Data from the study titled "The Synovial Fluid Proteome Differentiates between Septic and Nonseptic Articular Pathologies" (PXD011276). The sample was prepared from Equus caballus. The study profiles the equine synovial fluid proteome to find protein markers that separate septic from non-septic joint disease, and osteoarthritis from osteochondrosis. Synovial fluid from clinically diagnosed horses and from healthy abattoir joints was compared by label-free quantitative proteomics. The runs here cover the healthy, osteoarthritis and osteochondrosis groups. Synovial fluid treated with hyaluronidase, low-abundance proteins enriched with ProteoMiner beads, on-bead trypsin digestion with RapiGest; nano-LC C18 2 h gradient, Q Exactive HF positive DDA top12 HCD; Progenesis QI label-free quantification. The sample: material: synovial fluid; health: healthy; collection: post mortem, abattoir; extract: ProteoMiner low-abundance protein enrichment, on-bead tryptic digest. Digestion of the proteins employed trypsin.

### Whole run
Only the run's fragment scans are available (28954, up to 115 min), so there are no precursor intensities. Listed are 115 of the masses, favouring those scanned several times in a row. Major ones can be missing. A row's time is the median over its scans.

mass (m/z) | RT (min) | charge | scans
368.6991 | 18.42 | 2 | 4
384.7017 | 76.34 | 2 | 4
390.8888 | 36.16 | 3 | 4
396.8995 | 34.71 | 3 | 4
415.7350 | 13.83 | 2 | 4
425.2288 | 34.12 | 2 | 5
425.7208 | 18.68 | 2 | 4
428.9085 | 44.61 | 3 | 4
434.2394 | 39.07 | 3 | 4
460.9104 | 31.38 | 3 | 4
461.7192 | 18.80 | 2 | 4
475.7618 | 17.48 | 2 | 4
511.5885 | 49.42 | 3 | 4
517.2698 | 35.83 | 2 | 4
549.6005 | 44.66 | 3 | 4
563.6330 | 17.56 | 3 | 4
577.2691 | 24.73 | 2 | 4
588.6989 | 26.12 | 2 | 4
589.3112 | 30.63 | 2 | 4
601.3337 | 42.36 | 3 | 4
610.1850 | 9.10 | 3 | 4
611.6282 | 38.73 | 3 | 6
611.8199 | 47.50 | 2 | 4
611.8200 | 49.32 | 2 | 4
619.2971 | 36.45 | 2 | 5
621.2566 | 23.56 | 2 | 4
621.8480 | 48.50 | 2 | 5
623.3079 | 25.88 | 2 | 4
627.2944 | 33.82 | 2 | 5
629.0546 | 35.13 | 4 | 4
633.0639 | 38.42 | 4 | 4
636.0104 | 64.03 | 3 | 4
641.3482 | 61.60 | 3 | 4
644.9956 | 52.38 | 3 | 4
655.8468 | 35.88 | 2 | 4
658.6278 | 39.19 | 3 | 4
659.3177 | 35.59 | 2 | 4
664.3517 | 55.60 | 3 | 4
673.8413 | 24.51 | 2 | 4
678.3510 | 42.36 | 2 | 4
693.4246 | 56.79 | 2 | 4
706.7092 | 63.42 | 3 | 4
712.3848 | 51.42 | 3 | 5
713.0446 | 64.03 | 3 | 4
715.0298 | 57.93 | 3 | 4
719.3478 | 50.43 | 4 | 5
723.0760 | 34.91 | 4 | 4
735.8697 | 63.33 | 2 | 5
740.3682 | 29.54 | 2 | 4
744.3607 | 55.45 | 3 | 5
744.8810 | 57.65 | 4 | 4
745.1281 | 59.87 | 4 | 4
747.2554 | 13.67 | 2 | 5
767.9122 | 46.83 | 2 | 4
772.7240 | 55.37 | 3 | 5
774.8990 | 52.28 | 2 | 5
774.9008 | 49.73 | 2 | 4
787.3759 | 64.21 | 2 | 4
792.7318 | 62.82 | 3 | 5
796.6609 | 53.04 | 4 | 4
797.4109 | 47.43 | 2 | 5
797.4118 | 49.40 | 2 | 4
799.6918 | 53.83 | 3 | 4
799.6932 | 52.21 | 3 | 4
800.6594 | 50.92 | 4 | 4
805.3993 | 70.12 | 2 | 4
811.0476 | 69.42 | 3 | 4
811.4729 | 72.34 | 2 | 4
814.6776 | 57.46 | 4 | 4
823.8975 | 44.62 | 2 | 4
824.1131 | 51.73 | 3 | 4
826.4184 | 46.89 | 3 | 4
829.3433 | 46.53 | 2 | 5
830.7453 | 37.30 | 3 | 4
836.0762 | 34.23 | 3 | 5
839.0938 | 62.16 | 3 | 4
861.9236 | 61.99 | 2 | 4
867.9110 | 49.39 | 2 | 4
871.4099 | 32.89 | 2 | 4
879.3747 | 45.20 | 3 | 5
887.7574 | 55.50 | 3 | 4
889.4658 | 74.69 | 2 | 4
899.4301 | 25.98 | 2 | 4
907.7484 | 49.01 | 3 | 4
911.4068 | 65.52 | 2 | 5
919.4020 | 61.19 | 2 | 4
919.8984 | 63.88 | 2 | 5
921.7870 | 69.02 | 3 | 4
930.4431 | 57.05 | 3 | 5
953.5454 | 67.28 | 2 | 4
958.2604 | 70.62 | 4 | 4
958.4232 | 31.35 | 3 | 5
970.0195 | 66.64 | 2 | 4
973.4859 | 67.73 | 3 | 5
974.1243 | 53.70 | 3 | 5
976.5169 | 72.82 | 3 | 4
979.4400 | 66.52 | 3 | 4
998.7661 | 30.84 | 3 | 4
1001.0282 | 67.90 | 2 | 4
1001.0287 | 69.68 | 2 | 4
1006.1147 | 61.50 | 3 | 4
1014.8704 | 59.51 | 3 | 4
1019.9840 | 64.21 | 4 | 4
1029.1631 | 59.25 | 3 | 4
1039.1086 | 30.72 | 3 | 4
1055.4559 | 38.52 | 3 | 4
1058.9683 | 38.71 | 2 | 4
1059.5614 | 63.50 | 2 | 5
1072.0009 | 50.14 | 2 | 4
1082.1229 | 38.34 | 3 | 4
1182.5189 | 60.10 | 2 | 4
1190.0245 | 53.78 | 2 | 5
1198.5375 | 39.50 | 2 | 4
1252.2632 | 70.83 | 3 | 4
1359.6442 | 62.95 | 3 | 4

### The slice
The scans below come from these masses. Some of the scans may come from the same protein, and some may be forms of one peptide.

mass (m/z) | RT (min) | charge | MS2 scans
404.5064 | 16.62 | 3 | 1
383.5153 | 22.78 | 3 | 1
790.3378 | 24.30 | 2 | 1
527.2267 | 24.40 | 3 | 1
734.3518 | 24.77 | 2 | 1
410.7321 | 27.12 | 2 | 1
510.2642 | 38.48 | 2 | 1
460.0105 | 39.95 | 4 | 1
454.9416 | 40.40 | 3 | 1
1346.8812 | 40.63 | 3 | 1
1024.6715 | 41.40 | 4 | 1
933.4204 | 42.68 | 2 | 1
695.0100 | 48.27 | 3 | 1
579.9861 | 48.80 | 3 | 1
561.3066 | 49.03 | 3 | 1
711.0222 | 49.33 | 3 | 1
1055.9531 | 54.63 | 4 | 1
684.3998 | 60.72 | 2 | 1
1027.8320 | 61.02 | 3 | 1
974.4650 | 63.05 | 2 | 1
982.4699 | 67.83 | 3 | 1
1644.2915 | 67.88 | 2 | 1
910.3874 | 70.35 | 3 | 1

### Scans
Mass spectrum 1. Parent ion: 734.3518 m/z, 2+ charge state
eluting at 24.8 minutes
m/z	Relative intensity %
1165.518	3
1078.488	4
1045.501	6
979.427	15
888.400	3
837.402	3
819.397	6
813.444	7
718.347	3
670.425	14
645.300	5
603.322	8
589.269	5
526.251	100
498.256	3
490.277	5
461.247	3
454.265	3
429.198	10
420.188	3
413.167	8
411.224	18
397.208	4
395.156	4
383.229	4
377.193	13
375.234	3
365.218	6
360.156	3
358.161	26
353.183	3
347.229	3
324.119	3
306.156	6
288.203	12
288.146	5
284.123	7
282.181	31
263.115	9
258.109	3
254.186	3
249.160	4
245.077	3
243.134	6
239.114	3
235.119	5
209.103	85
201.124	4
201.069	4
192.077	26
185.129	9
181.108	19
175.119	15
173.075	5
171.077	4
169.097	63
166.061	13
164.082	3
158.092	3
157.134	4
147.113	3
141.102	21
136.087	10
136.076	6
Top hit: LSTSVC[Carbamidomethyl]TDAAGQTR at M+1 [90%]
Protein: Lactoperoxidase (PXDN, A0A9L0TF86)
Peak labels: y1 (175.119); y4 (461.247); y6 (603.322); y7 (718.347); y8 (819.397); y9 (979.427); y10 (1078.488); y11 (1165.518); b2 (201.124); y1-NH3 (158.092)

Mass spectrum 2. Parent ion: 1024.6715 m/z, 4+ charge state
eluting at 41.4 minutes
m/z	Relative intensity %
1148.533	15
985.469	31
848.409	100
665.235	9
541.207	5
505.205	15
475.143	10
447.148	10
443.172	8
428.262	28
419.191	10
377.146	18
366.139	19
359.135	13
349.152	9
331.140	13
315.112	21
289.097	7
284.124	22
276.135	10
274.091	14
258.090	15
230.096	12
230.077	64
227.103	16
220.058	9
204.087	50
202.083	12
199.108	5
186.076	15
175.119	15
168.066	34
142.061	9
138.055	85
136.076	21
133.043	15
Top hit: [Carbamidomethyl]-DGFQC[Carbamidomethyl]GPC[Carbamidomethyl]PEGYTGNGVTC[Carbamidomethyl]SDVDEC[Carbamidomethyl]KYHPC[Carbamidomethyl]YPGVR [40%]
Protein: Thrombospondin-4 (THBS4, F7E0P3), if the peptide is right
Peak labels: y1 (175.119); y4 (428.262); y7 (848.409); y8 (985.469); y9 (1148.533); b2 (230.077); b3 (377.146); b4 (505.205); b5 (665.235); b3-H2O (359.135); a2 (202.083); a3 (349.152); int. PE-CO (199.108); int. PE (227.103); int. PC[Carbamidomethyl]-CO (230.096); int. PC[Carbamidomethyl] (258.090); int. FQ (276.135); int. PEG (284.124); int. QC[Carbamidomethyl] (289.097); int. C[Carbamidomethyl]GP (315.112); int. QC[Carbamidomethyl]GP (443.172); int. C[Carbamidomethyl]GPC[Carbamidomethyl] (475.143); int. PC[Carbamidomethyl]PEG (541.207); imm(C(cam)) (133.043); imm(Y) (136.076)

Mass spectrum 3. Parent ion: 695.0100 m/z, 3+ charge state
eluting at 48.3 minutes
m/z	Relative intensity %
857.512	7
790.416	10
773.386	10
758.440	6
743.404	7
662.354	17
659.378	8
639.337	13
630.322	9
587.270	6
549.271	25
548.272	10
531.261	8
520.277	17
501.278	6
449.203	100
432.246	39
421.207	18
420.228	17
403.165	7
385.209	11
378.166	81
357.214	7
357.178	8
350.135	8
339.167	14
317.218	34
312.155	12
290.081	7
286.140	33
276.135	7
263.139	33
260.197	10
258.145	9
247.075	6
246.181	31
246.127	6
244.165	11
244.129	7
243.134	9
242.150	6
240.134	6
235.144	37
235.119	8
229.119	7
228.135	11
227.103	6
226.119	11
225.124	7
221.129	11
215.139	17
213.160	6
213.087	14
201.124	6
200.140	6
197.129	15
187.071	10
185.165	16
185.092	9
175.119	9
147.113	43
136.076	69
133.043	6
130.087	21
Top hit: VLKDDVEMDTFQIEC[Carbamidomethyl]LK [90%]
Protein: Complement C1s subcomponent (MASP1, A0A3Q2HA46)
Peak labels: y1 (147.113); y2 (260.197); y3 (420.228); y4 (549.271); y5 (662.354); y6 (790.416); b2 (213.160); y1-NH3 (130.087); y4-H2O (531.261); y6-NH3 (773.386); a2 (185.165); imm(C(cam)) (133.043)
Likely interfering peptide: RKTDELPQLVTLPHPNLHGPEILDVPSTVQK (5+), giving b4 (501.278); b5 (630.322); b6 (743.404); y7 (758.440)

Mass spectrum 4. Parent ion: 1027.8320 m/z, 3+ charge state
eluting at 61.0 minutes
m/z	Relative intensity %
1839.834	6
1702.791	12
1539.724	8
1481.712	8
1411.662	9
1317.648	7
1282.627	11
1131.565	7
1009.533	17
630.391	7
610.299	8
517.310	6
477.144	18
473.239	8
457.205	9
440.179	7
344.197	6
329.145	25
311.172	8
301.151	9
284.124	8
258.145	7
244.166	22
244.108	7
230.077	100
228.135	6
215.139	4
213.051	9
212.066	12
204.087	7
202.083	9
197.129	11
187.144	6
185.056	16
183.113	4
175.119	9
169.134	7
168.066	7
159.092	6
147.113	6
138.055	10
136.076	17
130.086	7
Top hit: DNVAGVTLPVFEHYQEGTDSYELTGLAR [90%]
Protein: V-type proton ATPase subunit D (ATP6V1D, F6SBI2)
Peak labels: y1 (175.119); y5 (517.310); y6 (630.391); y9 (1009.533); y12 (1282.627); y13 (1411.662); y14 (1539.724); y15 (1702.791); y16 (1839.834); b2 (230.077); b3 (329.145); b5 (457.205); b2-H2O (212.066); b2-NH3 (213.051); b5-NH3 (440.179); a2 (202.083); a3 (301.151); int. PV-CO (169.134); int. TL-CO (187.144); int. PV (197.129); int. TL (215.139); int. VAG (228.135); int. GVT (258.145); int. PVF (344.197); int. PVFE (473.239); int. PVFEH (610.299); imm(Y) (136.076)

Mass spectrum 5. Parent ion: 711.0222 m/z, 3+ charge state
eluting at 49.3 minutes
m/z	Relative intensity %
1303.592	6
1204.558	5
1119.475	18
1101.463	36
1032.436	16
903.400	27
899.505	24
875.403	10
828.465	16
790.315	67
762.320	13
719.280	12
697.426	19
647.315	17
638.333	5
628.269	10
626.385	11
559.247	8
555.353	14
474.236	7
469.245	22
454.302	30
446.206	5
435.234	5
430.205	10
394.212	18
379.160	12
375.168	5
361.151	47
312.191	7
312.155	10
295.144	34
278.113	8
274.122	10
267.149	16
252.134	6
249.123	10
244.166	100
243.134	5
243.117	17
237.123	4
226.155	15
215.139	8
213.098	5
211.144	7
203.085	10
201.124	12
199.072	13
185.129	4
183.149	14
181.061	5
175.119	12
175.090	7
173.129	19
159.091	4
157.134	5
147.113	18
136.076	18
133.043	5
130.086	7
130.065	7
Top hit: RGTDEC[Carbamidomethyl]AIESIAMAATPIPK [99%]
Protein: Dipeptidyl peptidase 1 (CTSC, A0A3Q2LHV6)
Peak labels: y1 (147.113); y2 (244.166); y4 (454.302); y5 (555.353); y6 (626.385); y7 (697.426); y8 (828.465); y9 (899.505); b4 (430.205); b5 (559.247); b6 (719.280); b7 (790.315); b8 (903.400); b9 (1032.436); b10 (1119.475); b12 (1303.592); y1-NH3 (130.086); y2-H2O (226.155); b10-H2O (1101.463); a7 (762.320); a8 (875.403); int. AI-CO (157.134); int. SI-CO (173.129); int. AM-CO (175.090); int. PI-CO (183.149); int. AI (185.129); int. SI (201.124); int. AM (203.085); int. PI (211.144); int. IE-CO (215.139); int. IE (243.134); int. AMA (274.122); int. TPI (312.191); int. MAAT (375.168); imm(C(cam)) (133.043)

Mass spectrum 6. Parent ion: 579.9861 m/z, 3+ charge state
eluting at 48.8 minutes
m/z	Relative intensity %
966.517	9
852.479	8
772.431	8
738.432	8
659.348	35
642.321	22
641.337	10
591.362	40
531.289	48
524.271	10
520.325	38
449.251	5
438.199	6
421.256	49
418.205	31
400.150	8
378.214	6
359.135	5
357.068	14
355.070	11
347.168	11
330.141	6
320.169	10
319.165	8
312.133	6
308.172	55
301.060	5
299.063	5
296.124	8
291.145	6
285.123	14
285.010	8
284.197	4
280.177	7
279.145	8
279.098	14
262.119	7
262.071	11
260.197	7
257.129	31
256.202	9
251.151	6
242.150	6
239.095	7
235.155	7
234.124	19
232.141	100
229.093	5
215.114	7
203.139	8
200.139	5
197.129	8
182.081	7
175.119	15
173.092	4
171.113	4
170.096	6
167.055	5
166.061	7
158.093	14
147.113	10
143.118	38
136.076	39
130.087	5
Top hit: [Carbamidomethyl]-IHLVAFNNLQLADGR [85%]
Protein: Thrombospondin-4 (THBS4, F7E0P3)
Peak labels: y1 (175.119); y2 (232.141); y3 (347.168); y4 (418.205); y5 (531.289); y6 (659.348); y7 (772.431); b1 (171.113); b2 (308.172); b3 (421.256); b4 (520.325); b5 (591.362); b6 (738.432); b7 (852.479); b8 (966.517); y1-NH3 (158.093); y2-NH3 (215.114); y3-NH3 (330.141); y6-H2O (641.337); y6-NH3 (642.321); a1 (143.118); a2 (280.177); int. NN (229.093); int. FN-CO (234.124); int. LQ (242.150); int. HL (251.151); int. FN (262.119); int. LVA (284.197)

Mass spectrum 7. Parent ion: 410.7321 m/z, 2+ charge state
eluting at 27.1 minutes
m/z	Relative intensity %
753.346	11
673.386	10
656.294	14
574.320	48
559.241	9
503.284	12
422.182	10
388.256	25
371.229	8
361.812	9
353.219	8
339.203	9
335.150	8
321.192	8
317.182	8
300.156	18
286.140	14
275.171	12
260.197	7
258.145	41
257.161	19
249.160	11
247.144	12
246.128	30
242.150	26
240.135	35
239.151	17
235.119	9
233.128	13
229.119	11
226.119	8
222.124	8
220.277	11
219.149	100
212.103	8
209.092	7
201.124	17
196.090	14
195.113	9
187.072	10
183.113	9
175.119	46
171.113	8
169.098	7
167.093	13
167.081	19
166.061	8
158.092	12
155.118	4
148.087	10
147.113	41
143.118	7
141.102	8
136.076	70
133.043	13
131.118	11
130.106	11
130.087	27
Top hit: FVADLQK [99%]
Protein: Phosphomannomutase (PMM2, A0A3Q2KWC3)
Peak labels: y1 (147.113); y2 (275.171); y3 (388.256); y4 (503.284); y5 (574.320); y6 (673.386); b2 (247.144); y1-NH3 (130.087); y2-H2O (257.161); y2-NH3 (258.145); y3-NH3 (371.229); a2 (219.149); int. VAD (286.140); int. ADL (300.156)

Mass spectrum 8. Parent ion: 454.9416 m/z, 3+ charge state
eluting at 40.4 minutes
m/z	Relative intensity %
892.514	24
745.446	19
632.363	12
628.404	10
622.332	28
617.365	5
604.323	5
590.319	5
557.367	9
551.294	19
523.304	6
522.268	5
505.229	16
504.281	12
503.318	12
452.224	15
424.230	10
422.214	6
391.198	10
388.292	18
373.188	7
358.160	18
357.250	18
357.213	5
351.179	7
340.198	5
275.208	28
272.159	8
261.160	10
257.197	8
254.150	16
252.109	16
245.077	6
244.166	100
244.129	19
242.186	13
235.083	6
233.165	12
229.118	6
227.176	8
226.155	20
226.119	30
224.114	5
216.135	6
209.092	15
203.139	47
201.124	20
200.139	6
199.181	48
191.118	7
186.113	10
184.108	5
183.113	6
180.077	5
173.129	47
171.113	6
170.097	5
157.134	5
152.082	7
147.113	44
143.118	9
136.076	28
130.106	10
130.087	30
Top hit: SLNHVAIASILPK [99%]
Protein: Apolipoprotein B (APOB, A0A3Q2HRX3)
Peak labels: y1 (147.113); y2 (244.166); y3 (357.250); y5 (557.367); y6 (628.404); b2 (201.124); b4 (452.224); b5 (551.294); b6 (622.332); y1-NH3 (130.087); y2-H2O (226.155); b2-H2O (183.113); b6-H2O (604.323); a2 (173.129); a4 (424.230); int. IAS-H2O (254.150); int. IAS (272.159); int. NHV (351.179); int. NHVA (422.214)

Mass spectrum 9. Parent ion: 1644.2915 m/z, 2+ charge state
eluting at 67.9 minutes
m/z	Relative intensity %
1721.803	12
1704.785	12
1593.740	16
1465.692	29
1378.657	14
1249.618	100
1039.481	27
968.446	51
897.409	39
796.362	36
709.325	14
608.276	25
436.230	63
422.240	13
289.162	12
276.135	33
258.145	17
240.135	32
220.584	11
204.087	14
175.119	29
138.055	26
Top hit: GSLFQVASLQDC[Carbamidomethyl]FLQQSEPLAATSTGDFNR [99%]
Protein: Thrombospondin-4 (THBS4, F7E0P3)
Peak labels: y1 (175.119); y2 (289.162); y3 (436.230); y5 (608.276); y6 (709.325); y7 (796.362); y8 (897.409); y9 (968.446); y10 (1039.481); y12 (1249.618); y13 (1378.657); y14 (1465.692); y15 (1593.740); y16 (1721.803); b3 (258.145); y16-NH3 (1704.785); b3-H2O (240.135); int. FQ (276.135)

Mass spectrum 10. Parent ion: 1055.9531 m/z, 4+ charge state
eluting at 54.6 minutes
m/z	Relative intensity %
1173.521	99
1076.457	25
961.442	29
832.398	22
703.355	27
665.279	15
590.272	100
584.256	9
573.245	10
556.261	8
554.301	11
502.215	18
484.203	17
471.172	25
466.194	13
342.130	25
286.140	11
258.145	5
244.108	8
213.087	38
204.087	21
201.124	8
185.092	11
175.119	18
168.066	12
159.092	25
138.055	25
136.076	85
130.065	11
Top hit: QGDVTC[Carbamidomethyl]VC[Carbamidomethyl]GVGWAGDGYIC[Carbamidomethyl]GKDVDIDSYPDEELPC[Carbamidomethyl]SAR [60%]
Protein: Thrombospondin-4 (THBS4, F7E0P3), if the peptide is right
Peak labels: y1 (175.119); y5 (590.272); y6 (703.355); y7 (832.398); y8 (961.442); y10 (1173.521); b10 (1076.457); y5-NH3 (573.245); b5-NH3 (484.203); int. PD-CO (185.092); int. VT (201.124); int. PD (213.087); int. GW (244.108); int. PDE (342.130); int. PDEE (471.172); int. PDEEL (584.256); imm(Y) (136.076); imm(W) (159.092)

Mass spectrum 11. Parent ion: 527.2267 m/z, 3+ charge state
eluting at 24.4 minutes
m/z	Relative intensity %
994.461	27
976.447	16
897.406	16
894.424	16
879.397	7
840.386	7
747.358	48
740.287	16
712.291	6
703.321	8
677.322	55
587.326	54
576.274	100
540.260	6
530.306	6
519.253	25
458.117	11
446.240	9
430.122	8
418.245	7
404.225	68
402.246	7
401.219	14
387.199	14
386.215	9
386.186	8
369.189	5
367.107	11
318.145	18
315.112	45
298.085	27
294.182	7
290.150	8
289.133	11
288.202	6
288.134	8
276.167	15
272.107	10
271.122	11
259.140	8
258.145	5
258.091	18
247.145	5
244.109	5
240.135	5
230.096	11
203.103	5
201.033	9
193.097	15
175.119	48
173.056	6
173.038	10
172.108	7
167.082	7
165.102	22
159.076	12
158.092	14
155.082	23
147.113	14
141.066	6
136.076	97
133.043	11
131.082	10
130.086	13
Top hit: no reliable match

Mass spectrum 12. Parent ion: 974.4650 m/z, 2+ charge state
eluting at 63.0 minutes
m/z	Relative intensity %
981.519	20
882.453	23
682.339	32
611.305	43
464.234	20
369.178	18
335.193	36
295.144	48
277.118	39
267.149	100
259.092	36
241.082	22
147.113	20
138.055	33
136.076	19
Top hit: FFEEGVEEVSLAFESTK [99%]
Protein: Apolipoprotein B (APOB, A0A3Q2HRX3)
Peak labels: y1 (147.113); y3 (335.193); y4 (464.234); y5 (611.305); y6 (682.339); y8 (882.453); y9 (981.519); b2 (295.144); a2 (267.149); int. EE-H2O (241.082); int. EE (259.092); int. FE (277.118)

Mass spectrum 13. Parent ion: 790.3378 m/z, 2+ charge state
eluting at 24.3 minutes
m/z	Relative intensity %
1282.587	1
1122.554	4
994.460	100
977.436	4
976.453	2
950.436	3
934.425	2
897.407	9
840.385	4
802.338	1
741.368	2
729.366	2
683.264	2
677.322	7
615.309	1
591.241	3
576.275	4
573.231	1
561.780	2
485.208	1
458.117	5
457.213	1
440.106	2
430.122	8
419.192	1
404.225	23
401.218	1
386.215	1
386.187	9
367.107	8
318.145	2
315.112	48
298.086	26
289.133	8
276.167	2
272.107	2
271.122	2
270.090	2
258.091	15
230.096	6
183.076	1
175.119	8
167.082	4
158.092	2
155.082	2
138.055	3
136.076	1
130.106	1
Top hit: C[Pyro-carbamidomethyl]GPC[Carbamidomethyl]KPGYTGDQTR [70%]
Protein: Thrombospondin-4 (THBS4, F7E0P3), if the peptide is right
Peak labels: y1 (175.119); y2 (276.167); y3 (404.225); y5 (576.275); y6 (677.322); y7 (840.385); y8 (897.407); y9 (994.460); y10 (1122.554); y10++ (561.780); y11 (1282.587); b3 (298.086); b4 (458.117); b6 (683.264); y1-NH3 (158.092); y3-H2O (386.215); y9-H2O (976.453); y9-NH3 (977.436); b4-H2O (440.106); a3 (270.090); a4 (430.122); int. GP (155.082); int. PC[Carbamidomethyl]-CO (230.096); int. PC[Carbamidomethyl] (258.091); int. C[Carbamidomethyl]K (289.133); int. GPC[Carbamidomethyl] (315.112); int. PGY (318.145); int. PC[Carbamidomethyl]K (386.187); int. PGYT (419.192); int. PGYTGD (591.241); imm(Y) (136.076)

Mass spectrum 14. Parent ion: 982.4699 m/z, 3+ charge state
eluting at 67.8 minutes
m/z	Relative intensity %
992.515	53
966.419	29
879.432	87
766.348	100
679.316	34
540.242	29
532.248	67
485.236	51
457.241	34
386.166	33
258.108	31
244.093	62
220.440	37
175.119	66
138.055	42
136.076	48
Top hit: AADQVPAQDQPEAEFQEVIISFGGNER [90%]
Protein: Paneth cell-specific alpha-defensin 17 (DEFA17, C8BNH0)
Peak labels: y1 (175.119); y5 (532.248); y6 (679.316); y7 (766.348); y8 (879.432); y9 (992.515); b3 (258.108); b4 (386.166); b5 (485.236); a5 (457.241); int. DQ (244.093); int. PAQDQ (540.242)

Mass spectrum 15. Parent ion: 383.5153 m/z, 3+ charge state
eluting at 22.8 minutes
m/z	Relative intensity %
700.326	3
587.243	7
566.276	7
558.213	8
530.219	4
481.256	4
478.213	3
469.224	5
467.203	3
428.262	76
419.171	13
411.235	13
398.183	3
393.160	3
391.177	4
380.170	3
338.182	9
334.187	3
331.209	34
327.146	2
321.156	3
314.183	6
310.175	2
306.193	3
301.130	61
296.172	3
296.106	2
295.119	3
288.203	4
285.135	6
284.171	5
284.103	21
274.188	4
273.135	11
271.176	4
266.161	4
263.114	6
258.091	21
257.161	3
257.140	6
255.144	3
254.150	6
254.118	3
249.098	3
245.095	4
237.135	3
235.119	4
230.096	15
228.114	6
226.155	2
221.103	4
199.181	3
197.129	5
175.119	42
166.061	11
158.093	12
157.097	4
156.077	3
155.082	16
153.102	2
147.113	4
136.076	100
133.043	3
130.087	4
Top hit: YHPC[Carbamidomethyl]YPGVR [99%]
Protein: Thrombospondin-4 (THBS4, F7E0P3)
Peak labels: y1 (175.119); y2 (274.188); y3 (331.209); y4 (428.262); b2 (301.130); b3 (398.183); b4 (558.213); y1-NH3 (158.093); y2-NH3 (257.161); y3-NH3 (314.183); y4-NH3 (411.235); b3-H2O (380.170); a2 (273.135); a4 (530.219); int. PG (155.082); int. GV (157.097); int. PC[Carbamidomethyl]-CO (230.096); int. HP (235.119); int. PGV (254.150); int. PC[Carbamidomethyl] (258.091); imm(C(cam)) (133.043); imm(Y) (136.076)

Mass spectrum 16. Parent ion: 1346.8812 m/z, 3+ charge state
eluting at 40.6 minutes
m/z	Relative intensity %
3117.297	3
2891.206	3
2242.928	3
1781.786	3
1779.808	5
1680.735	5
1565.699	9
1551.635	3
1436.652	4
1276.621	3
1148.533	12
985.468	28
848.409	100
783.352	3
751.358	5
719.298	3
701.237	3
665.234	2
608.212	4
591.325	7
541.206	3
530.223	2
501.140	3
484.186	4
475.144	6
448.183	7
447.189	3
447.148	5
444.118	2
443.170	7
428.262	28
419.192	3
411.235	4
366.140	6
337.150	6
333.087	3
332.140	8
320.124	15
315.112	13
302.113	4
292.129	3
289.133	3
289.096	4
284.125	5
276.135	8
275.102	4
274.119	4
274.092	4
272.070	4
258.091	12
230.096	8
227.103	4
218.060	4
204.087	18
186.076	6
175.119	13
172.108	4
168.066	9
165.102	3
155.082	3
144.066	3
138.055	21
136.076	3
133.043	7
Top hit: DGFQC[Carbamidomethyl]GPC[Carbamidomethyl]PEGYTGNGVTC[Carbamidomethyl]SDVDEC[Carbamidomethyl]KYHPC[Carbamidomethyl]YPGVR [99%]
Protein: Thrombospondin-4 (THBS4, F7E0P3)
Peak labels: y1 (175.119); y4 (428.262); y5 (591.325); y6 (751.358); y7 (848.409); y8 (985.468); y9 (1148.533); y10 (1276.621); y11 (1436.652); y12 (1565.699); y12++ (783.352); y13 (1680.735); y14 (1779.808); y18 (2242.928); y25 (2891.206); y27 (3117.297); b3 (320.124); b4 (448.183); b5 (608.212); b6 (665.234); y4-NH3 (411.235); b3-H2O (302.113); a3 (292.129); int. GP (155.082); int. C[Carbamidomethyl]G (218.060); int. PE (227.103); int. PC[Carbamidomethyl]-CO (230.096); int. PC[Carbamidomethyl] (258.091); int. FQ (276.135); int. PEG (284.125); int. QC[Carbamidomethyl] (289.096); int. C[Carbamidomethyl]K (289.133); int. C[Carbamidomethyl]GP (315.112); int. QC[Carbamidomethyl]GP (443.170); int. PEGY (447.189); int. C[Carbamidomethyl]GPC[Carbamidomethyl] (475.144); int. PC[Carbamidomethyl]PE (484.186); int. PC[Carbamidomethyl]PEG (541.206); imm(C(cam)) (133.043); imm(Y) (136.076)

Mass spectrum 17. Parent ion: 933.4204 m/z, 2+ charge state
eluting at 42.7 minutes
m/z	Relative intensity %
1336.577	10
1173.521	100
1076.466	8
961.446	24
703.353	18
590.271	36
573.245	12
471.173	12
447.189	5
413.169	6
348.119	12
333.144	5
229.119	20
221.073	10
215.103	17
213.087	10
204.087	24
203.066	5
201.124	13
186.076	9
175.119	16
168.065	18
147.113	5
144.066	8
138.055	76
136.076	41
Top hit: VDIDSYPDEELPC[Carbamidomethyl]SAR [99%]
Protein: Thrombospondin-4 (THBS4, F7E0P3)
Peak labels: y1 (175.119); y5 (590.271); y6 (703.353); y8 (961.446); y9 (1076.466); y10 (1173.521); y11 (1336.577); b2 (215.103); y5-NH3 (573.245); int. DI-CO (201.124); int. DS (203.066); int. PD (213.087); int. DI (229.119); int. PDEE (471.173); imm(Y) (136.076)

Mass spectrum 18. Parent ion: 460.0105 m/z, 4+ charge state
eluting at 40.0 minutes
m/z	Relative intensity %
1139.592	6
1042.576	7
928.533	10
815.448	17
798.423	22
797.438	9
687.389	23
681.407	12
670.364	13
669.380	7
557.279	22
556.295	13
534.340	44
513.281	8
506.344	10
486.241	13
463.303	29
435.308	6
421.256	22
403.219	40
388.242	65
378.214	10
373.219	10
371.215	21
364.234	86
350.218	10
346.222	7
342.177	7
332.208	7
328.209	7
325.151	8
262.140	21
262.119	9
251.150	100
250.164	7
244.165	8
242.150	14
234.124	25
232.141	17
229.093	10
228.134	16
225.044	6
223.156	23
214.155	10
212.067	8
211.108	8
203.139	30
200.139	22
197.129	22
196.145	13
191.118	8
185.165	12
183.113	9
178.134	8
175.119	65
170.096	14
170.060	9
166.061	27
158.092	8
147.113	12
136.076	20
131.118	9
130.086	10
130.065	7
Top hit: IHLVAFNNLQLADGRR [99%]
Protein: Thrombospondin-4 (THBS4, F7E0P3)
Peak labels: y1 (175.119); y3 (388.242); y3+++ (130.086); y6 (687.389); y7 (815.448); y8 (928.533); y9 (1042.576); b2 (251.150); b3 (364.234); b4 (463.303); b5 (534.340); b6 (681.407); y1-NH3 (158.092); y3-NH3 (371.215); y4-NH3 (486.241); y5-H2O (556.295); y5-NH3 (557.279); y6-H2O (669.380); y6-NH3 (670.364); y7-H2O (797.438); y7-NH3 (798.423); y9-NH3++ (513.281); y10-NH3 (1139.592); b3-H2O (346.222); a2 (223.156); a4 (435.308); a5 (506.344); int. NL-CO (200.139); int. LQ-CO (214.155); int. NL (228.134); int. NN (229.093); int. FN-CO (234.124); int. LQ (242.150); int. FN (262.119); int. NNL (342.177); int. HLV (350.218); int. HLVA (421.256)

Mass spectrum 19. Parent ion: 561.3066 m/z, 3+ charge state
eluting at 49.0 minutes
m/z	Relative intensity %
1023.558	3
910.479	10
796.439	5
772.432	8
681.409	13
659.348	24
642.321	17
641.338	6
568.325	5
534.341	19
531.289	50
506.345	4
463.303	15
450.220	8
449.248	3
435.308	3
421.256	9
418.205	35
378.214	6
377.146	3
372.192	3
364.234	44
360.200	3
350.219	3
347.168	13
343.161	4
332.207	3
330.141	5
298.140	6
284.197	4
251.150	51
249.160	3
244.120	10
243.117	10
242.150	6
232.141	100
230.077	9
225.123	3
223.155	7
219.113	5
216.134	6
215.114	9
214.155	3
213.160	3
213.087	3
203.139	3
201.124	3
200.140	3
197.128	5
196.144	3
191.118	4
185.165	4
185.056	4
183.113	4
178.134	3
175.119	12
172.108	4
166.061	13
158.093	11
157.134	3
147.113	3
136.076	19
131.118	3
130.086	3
Against scan 6, this peptide measures about 56.04 Da lighter. Shared peaks include scan 6's y1, y2, y3, y4, y5, y6 and y7. Shifted by that mass: that scan's b7 to 796.439, b8 to 910.479.
Top hit: IHLVAFN[Deamidated]NLQLADGR [95%] / IHLVAFNN[Deamidated]LQLADGR [5%]
Protein: Thrombospondin-4 (THBS4, F7E0P3)
Peak labels, taking the likeliest candidate: y1 (175.119); y2 (232.141); y3 (347.168); y4 (418.205); y5 (531.289); y6 (659.348); y7 (772.432); b2 (251.150); b3 (364.234); b4 (463.303); b5 (534.341); b6 (681.409); b7 (796.439); b8 (910.479); b9 (1023.558); y1-NH3 (158.093); y2-NH3 (215.114); y3-NH3 (330.141); y6-H2O (641.338); y6-NH3 (642.321); a2 (223.155); a4 (435.308); a5 (506.345); int. LV-CO (185.165); int. AF-CO (191.118); int. LV (213.160); int. LQ-CO (214.155); int. AF (219.113); int. N[Deamidated]N (230.077); int. LQ (242.150); int. LVA (284.197); int. N[Deamidated]NL (343.161); int. HLV (350.219); int. FN[Deamidated]N (377.146); int. HLVA (421.256)

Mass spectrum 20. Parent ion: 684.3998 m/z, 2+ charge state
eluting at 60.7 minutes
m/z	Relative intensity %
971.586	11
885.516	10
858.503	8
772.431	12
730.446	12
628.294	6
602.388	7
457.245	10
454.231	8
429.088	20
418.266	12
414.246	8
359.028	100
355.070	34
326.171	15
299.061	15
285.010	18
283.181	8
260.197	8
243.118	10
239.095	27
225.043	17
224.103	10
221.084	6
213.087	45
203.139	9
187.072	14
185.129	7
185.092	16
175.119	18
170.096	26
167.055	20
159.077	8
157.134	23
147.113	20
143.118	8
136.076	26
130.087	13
Top hit: ALPDLQQALSALK [99%]
Protein: NAD(+) hydrolase SARM1 (SARM1, A0A3Q2IMC8)
Peak labels: y1 (147.113); y2 (260.197); y4 (418.266); y6 (602.388); y7 (730.446); y8 (858.503); y9 (971.586); b2 (185.129); y1-NH3 (130.087); a2 (157.134)

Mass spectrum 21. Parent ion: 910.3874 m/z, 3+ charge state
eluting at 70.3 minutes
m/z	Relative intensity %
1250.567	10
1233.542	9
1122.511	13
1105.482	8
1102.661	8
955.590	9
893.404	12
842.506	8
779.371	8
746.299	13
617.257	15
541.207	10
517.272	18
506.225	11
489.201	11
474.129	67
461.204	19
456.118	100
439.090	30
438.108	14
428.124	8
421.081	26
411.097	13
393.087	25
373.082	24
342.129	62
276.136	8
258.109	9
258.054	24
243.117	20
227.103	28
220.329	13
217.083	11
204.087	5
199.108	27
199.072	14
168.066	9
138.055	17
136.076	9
Top hit: C[Carbamidomethyl]N[Ammonia-loss]DTIPEDFQEFQTQNFDRLDN [40%]
Protein: Thrombospondin-4 (THBS4, F7E0P3), if the peptide is right
Peak labels: y4 (517.272); y6 (779.371); y7 (893.404); y9 (1122.511); y10 (1250.567); b2 (258.054); b3 (373.082); b4 (474.129); y9-NH3 (1105.482); y10-NH3 (1233.542); b4-H2O (456.118); int. PED (342.129); int. PEDF (489.201); int. EFQT (506.225); int. PEDFQ (617.257); int. PEDFQE (746.299)

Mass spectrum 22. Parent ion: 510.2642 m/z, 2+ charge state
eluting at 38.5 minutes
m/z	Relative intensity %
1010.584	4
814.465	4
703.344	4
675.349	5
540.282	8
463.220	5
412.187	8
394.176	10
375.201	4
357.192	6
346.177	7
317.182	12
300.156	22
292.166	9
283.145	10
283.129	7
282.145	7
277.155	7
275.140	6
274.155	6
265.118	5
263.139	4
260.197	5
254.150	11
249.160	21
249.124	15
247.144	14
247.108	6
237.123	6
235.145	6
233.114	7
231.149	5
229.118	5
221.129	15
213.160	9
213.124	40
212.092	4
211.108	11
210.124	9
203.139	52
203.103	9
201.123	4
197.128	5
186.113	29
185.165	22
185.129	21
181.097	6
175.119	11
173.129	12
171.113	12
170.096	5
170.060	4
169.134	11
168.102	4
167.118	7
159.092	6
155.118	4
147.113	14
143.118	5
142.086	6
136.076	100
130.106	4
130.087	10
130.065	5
Top hit: no peptide assigned

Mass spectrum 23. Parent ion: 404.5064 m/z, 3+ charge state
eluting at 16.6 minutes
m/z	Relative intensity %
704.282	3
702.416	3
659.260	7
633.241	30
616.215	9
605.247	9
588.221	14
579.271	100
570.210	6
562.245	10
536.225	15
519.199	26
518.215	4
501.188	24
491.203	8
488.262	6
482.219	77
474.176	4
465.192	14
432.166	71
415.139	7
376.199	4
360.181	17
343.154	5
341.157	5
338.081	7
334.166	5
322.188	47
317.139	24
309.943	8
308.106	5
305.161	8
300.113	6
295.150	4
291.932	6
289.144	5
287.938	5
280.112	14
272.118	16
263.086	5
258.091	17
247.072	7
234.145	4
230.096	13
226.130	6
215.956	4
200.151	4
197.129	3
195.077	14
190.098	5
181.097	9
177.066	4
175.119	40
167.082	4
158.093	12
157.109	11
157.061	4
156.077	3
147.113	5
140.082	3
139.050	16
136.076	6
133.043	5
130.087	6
Top hit: RC[Carbamidomethyl]DSNPC[Carbamidomethyl]FR [99%]
Protein: Thrombospondin-4 (THBS4, F7E0P3)
Peak labels: y1 (175.119); y2 (322.188); y3 (482.219); y4 (579.271); b2 (317.139); b3 (432.166); b4 (519.199); b5 (633.241); y1-H2O (157.109); y1-NH3 (158.093); y2-NH3 (305.161); y3-NH3 (465.192); y4-NH3 (562.245); b2-NH3 (300.113); b3-NH3 (415.139); b4-H2O (501.188); b5-NH3 (616.215); a2 (289.144); a4 (491.203); a5 (605.247); int. PC[Carbamidomethyl]-CO (230.096); int. PC[Carbamidomethyl] (258.091); int. C[Carbamidomethyl]F-CO (280.112); int. C[Carbamidomethyl]F (308.106); imm(C(cam)) (133.043)

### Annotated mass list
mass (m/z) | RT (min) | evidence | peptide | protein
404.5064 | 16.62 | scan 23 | RC[Carbamidomethyl]DSNPC[Carbamidomethyl]FR | THBS4
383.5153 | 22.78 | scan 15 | YHPC[Carbamidomethyl]YPGVR | THBS4
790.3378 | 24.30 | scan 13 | C[Pyro-carbamidomethyl]GPC[Carbamidomethyl]KPGYTGDQTR (uncertain) | THBS4, if the peptide is right
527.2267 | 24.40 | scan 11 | no label | -
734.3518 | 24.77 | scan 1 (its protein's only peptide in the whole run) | LSTSVC[Carbamidomethyl]TDAAGQTR at M+1 | PXDN (rests on one peptide)
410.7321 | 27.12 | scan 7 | FVADLQK | PMM2
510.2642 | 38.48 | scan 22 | no label | -
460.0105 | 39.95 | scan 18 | IHLVAFNNLQLADGRR | THBS4
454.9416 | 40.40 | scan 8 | SLNHVAIASILPK | APOB
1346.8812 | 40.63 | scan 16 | DGFQC[Carbamidomethyl]GPC[Carbamidomethyl]PEGYTGNGVTC[Carbamidomethyl]SDVDEC[Carbamidomethyl]KYHPC[Carbamidomethyl]YPGVR | THBS4
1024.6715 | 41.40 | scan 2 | [Carbamidomethyl]-DGFQC[Carbamidomethyl]GPC[Carbamidomethyl]PEGYTGNGVTC[Carbamidomethyl]SDVDEC[Carbamidomethyl]KYHPC[Carbamidomethyl]YPGVR (only a guess) | THBS4, if the peptide is right
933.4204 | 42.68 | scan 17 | VDIDSYPDEELPC[Carbamidomethyl]SAR | THBS4
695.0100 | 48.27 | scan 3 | VLKDDVEMDTFQIEC[Carbamidomethyl]LK | MASP1
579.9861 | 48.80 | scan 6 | [Carbamidomethyl]-IHLVAFNNLQLADGR | THBS4
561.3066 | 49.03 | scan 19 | IHLVAFN[Deamidated]NLQLADGR (site uncertain) | THBS4
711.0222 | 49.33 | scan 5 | RGTDEC[Carbamidomethyl]AIESIAMAATPIPK | CTSC
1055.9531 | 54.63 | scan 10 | QGDVTC[Carbamidomethyl]VC[Carbamidomethyl]GVGWAGDGYIC[Carbamidomethyl]GKDVDIDSYPDEELPC[Carbamidomethyl]SAR (uncertain) | THBS4, if the peptide is right
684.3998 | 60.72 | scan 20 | ALPDLQQALSALK | SARM1
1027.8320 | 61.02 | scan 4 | DNVAGVTLPVFEHYQEGTDSYELTGLAR | ATP6V1D
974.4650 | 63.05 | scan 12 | FFEEGVEEVSLAFESTK | APOB
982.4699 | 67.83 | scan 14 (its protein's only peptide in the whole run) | AADQVPAQDQPEAEFQEVIISFGGNER | DEFA17 (rests on one peptide)
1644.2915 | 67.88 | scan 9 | GSLFQVASLQDC[Carbamidomethyl]FLQQSEPLAATSTGDFNR | THBS4
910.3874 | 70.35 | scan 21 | C[Carbamidomethyl]N[Ammonia-loss]DTIPEDFQEFQTQNFDRLDN (only a guess) | THBS4, if the peptide is right

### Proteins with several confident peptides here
- Scans 6, 9, 15, 16, 17, 18, 19 and 23: 7 peptides of Thrombospondin-4 (THBS4, F7E0P3). These scans cover residues 109-124, 192-221, 289-297, 306-340 and 465-480 of its 961 residues. Scans 2, 10, 13 and 21 may belong here too.
- Scans 8 and 12: 2 peptides of Apolipoprotein B (APOB, A0A3Q2HRX3). These scans cover residues 293-309 and 352-364 of its 4562 residues.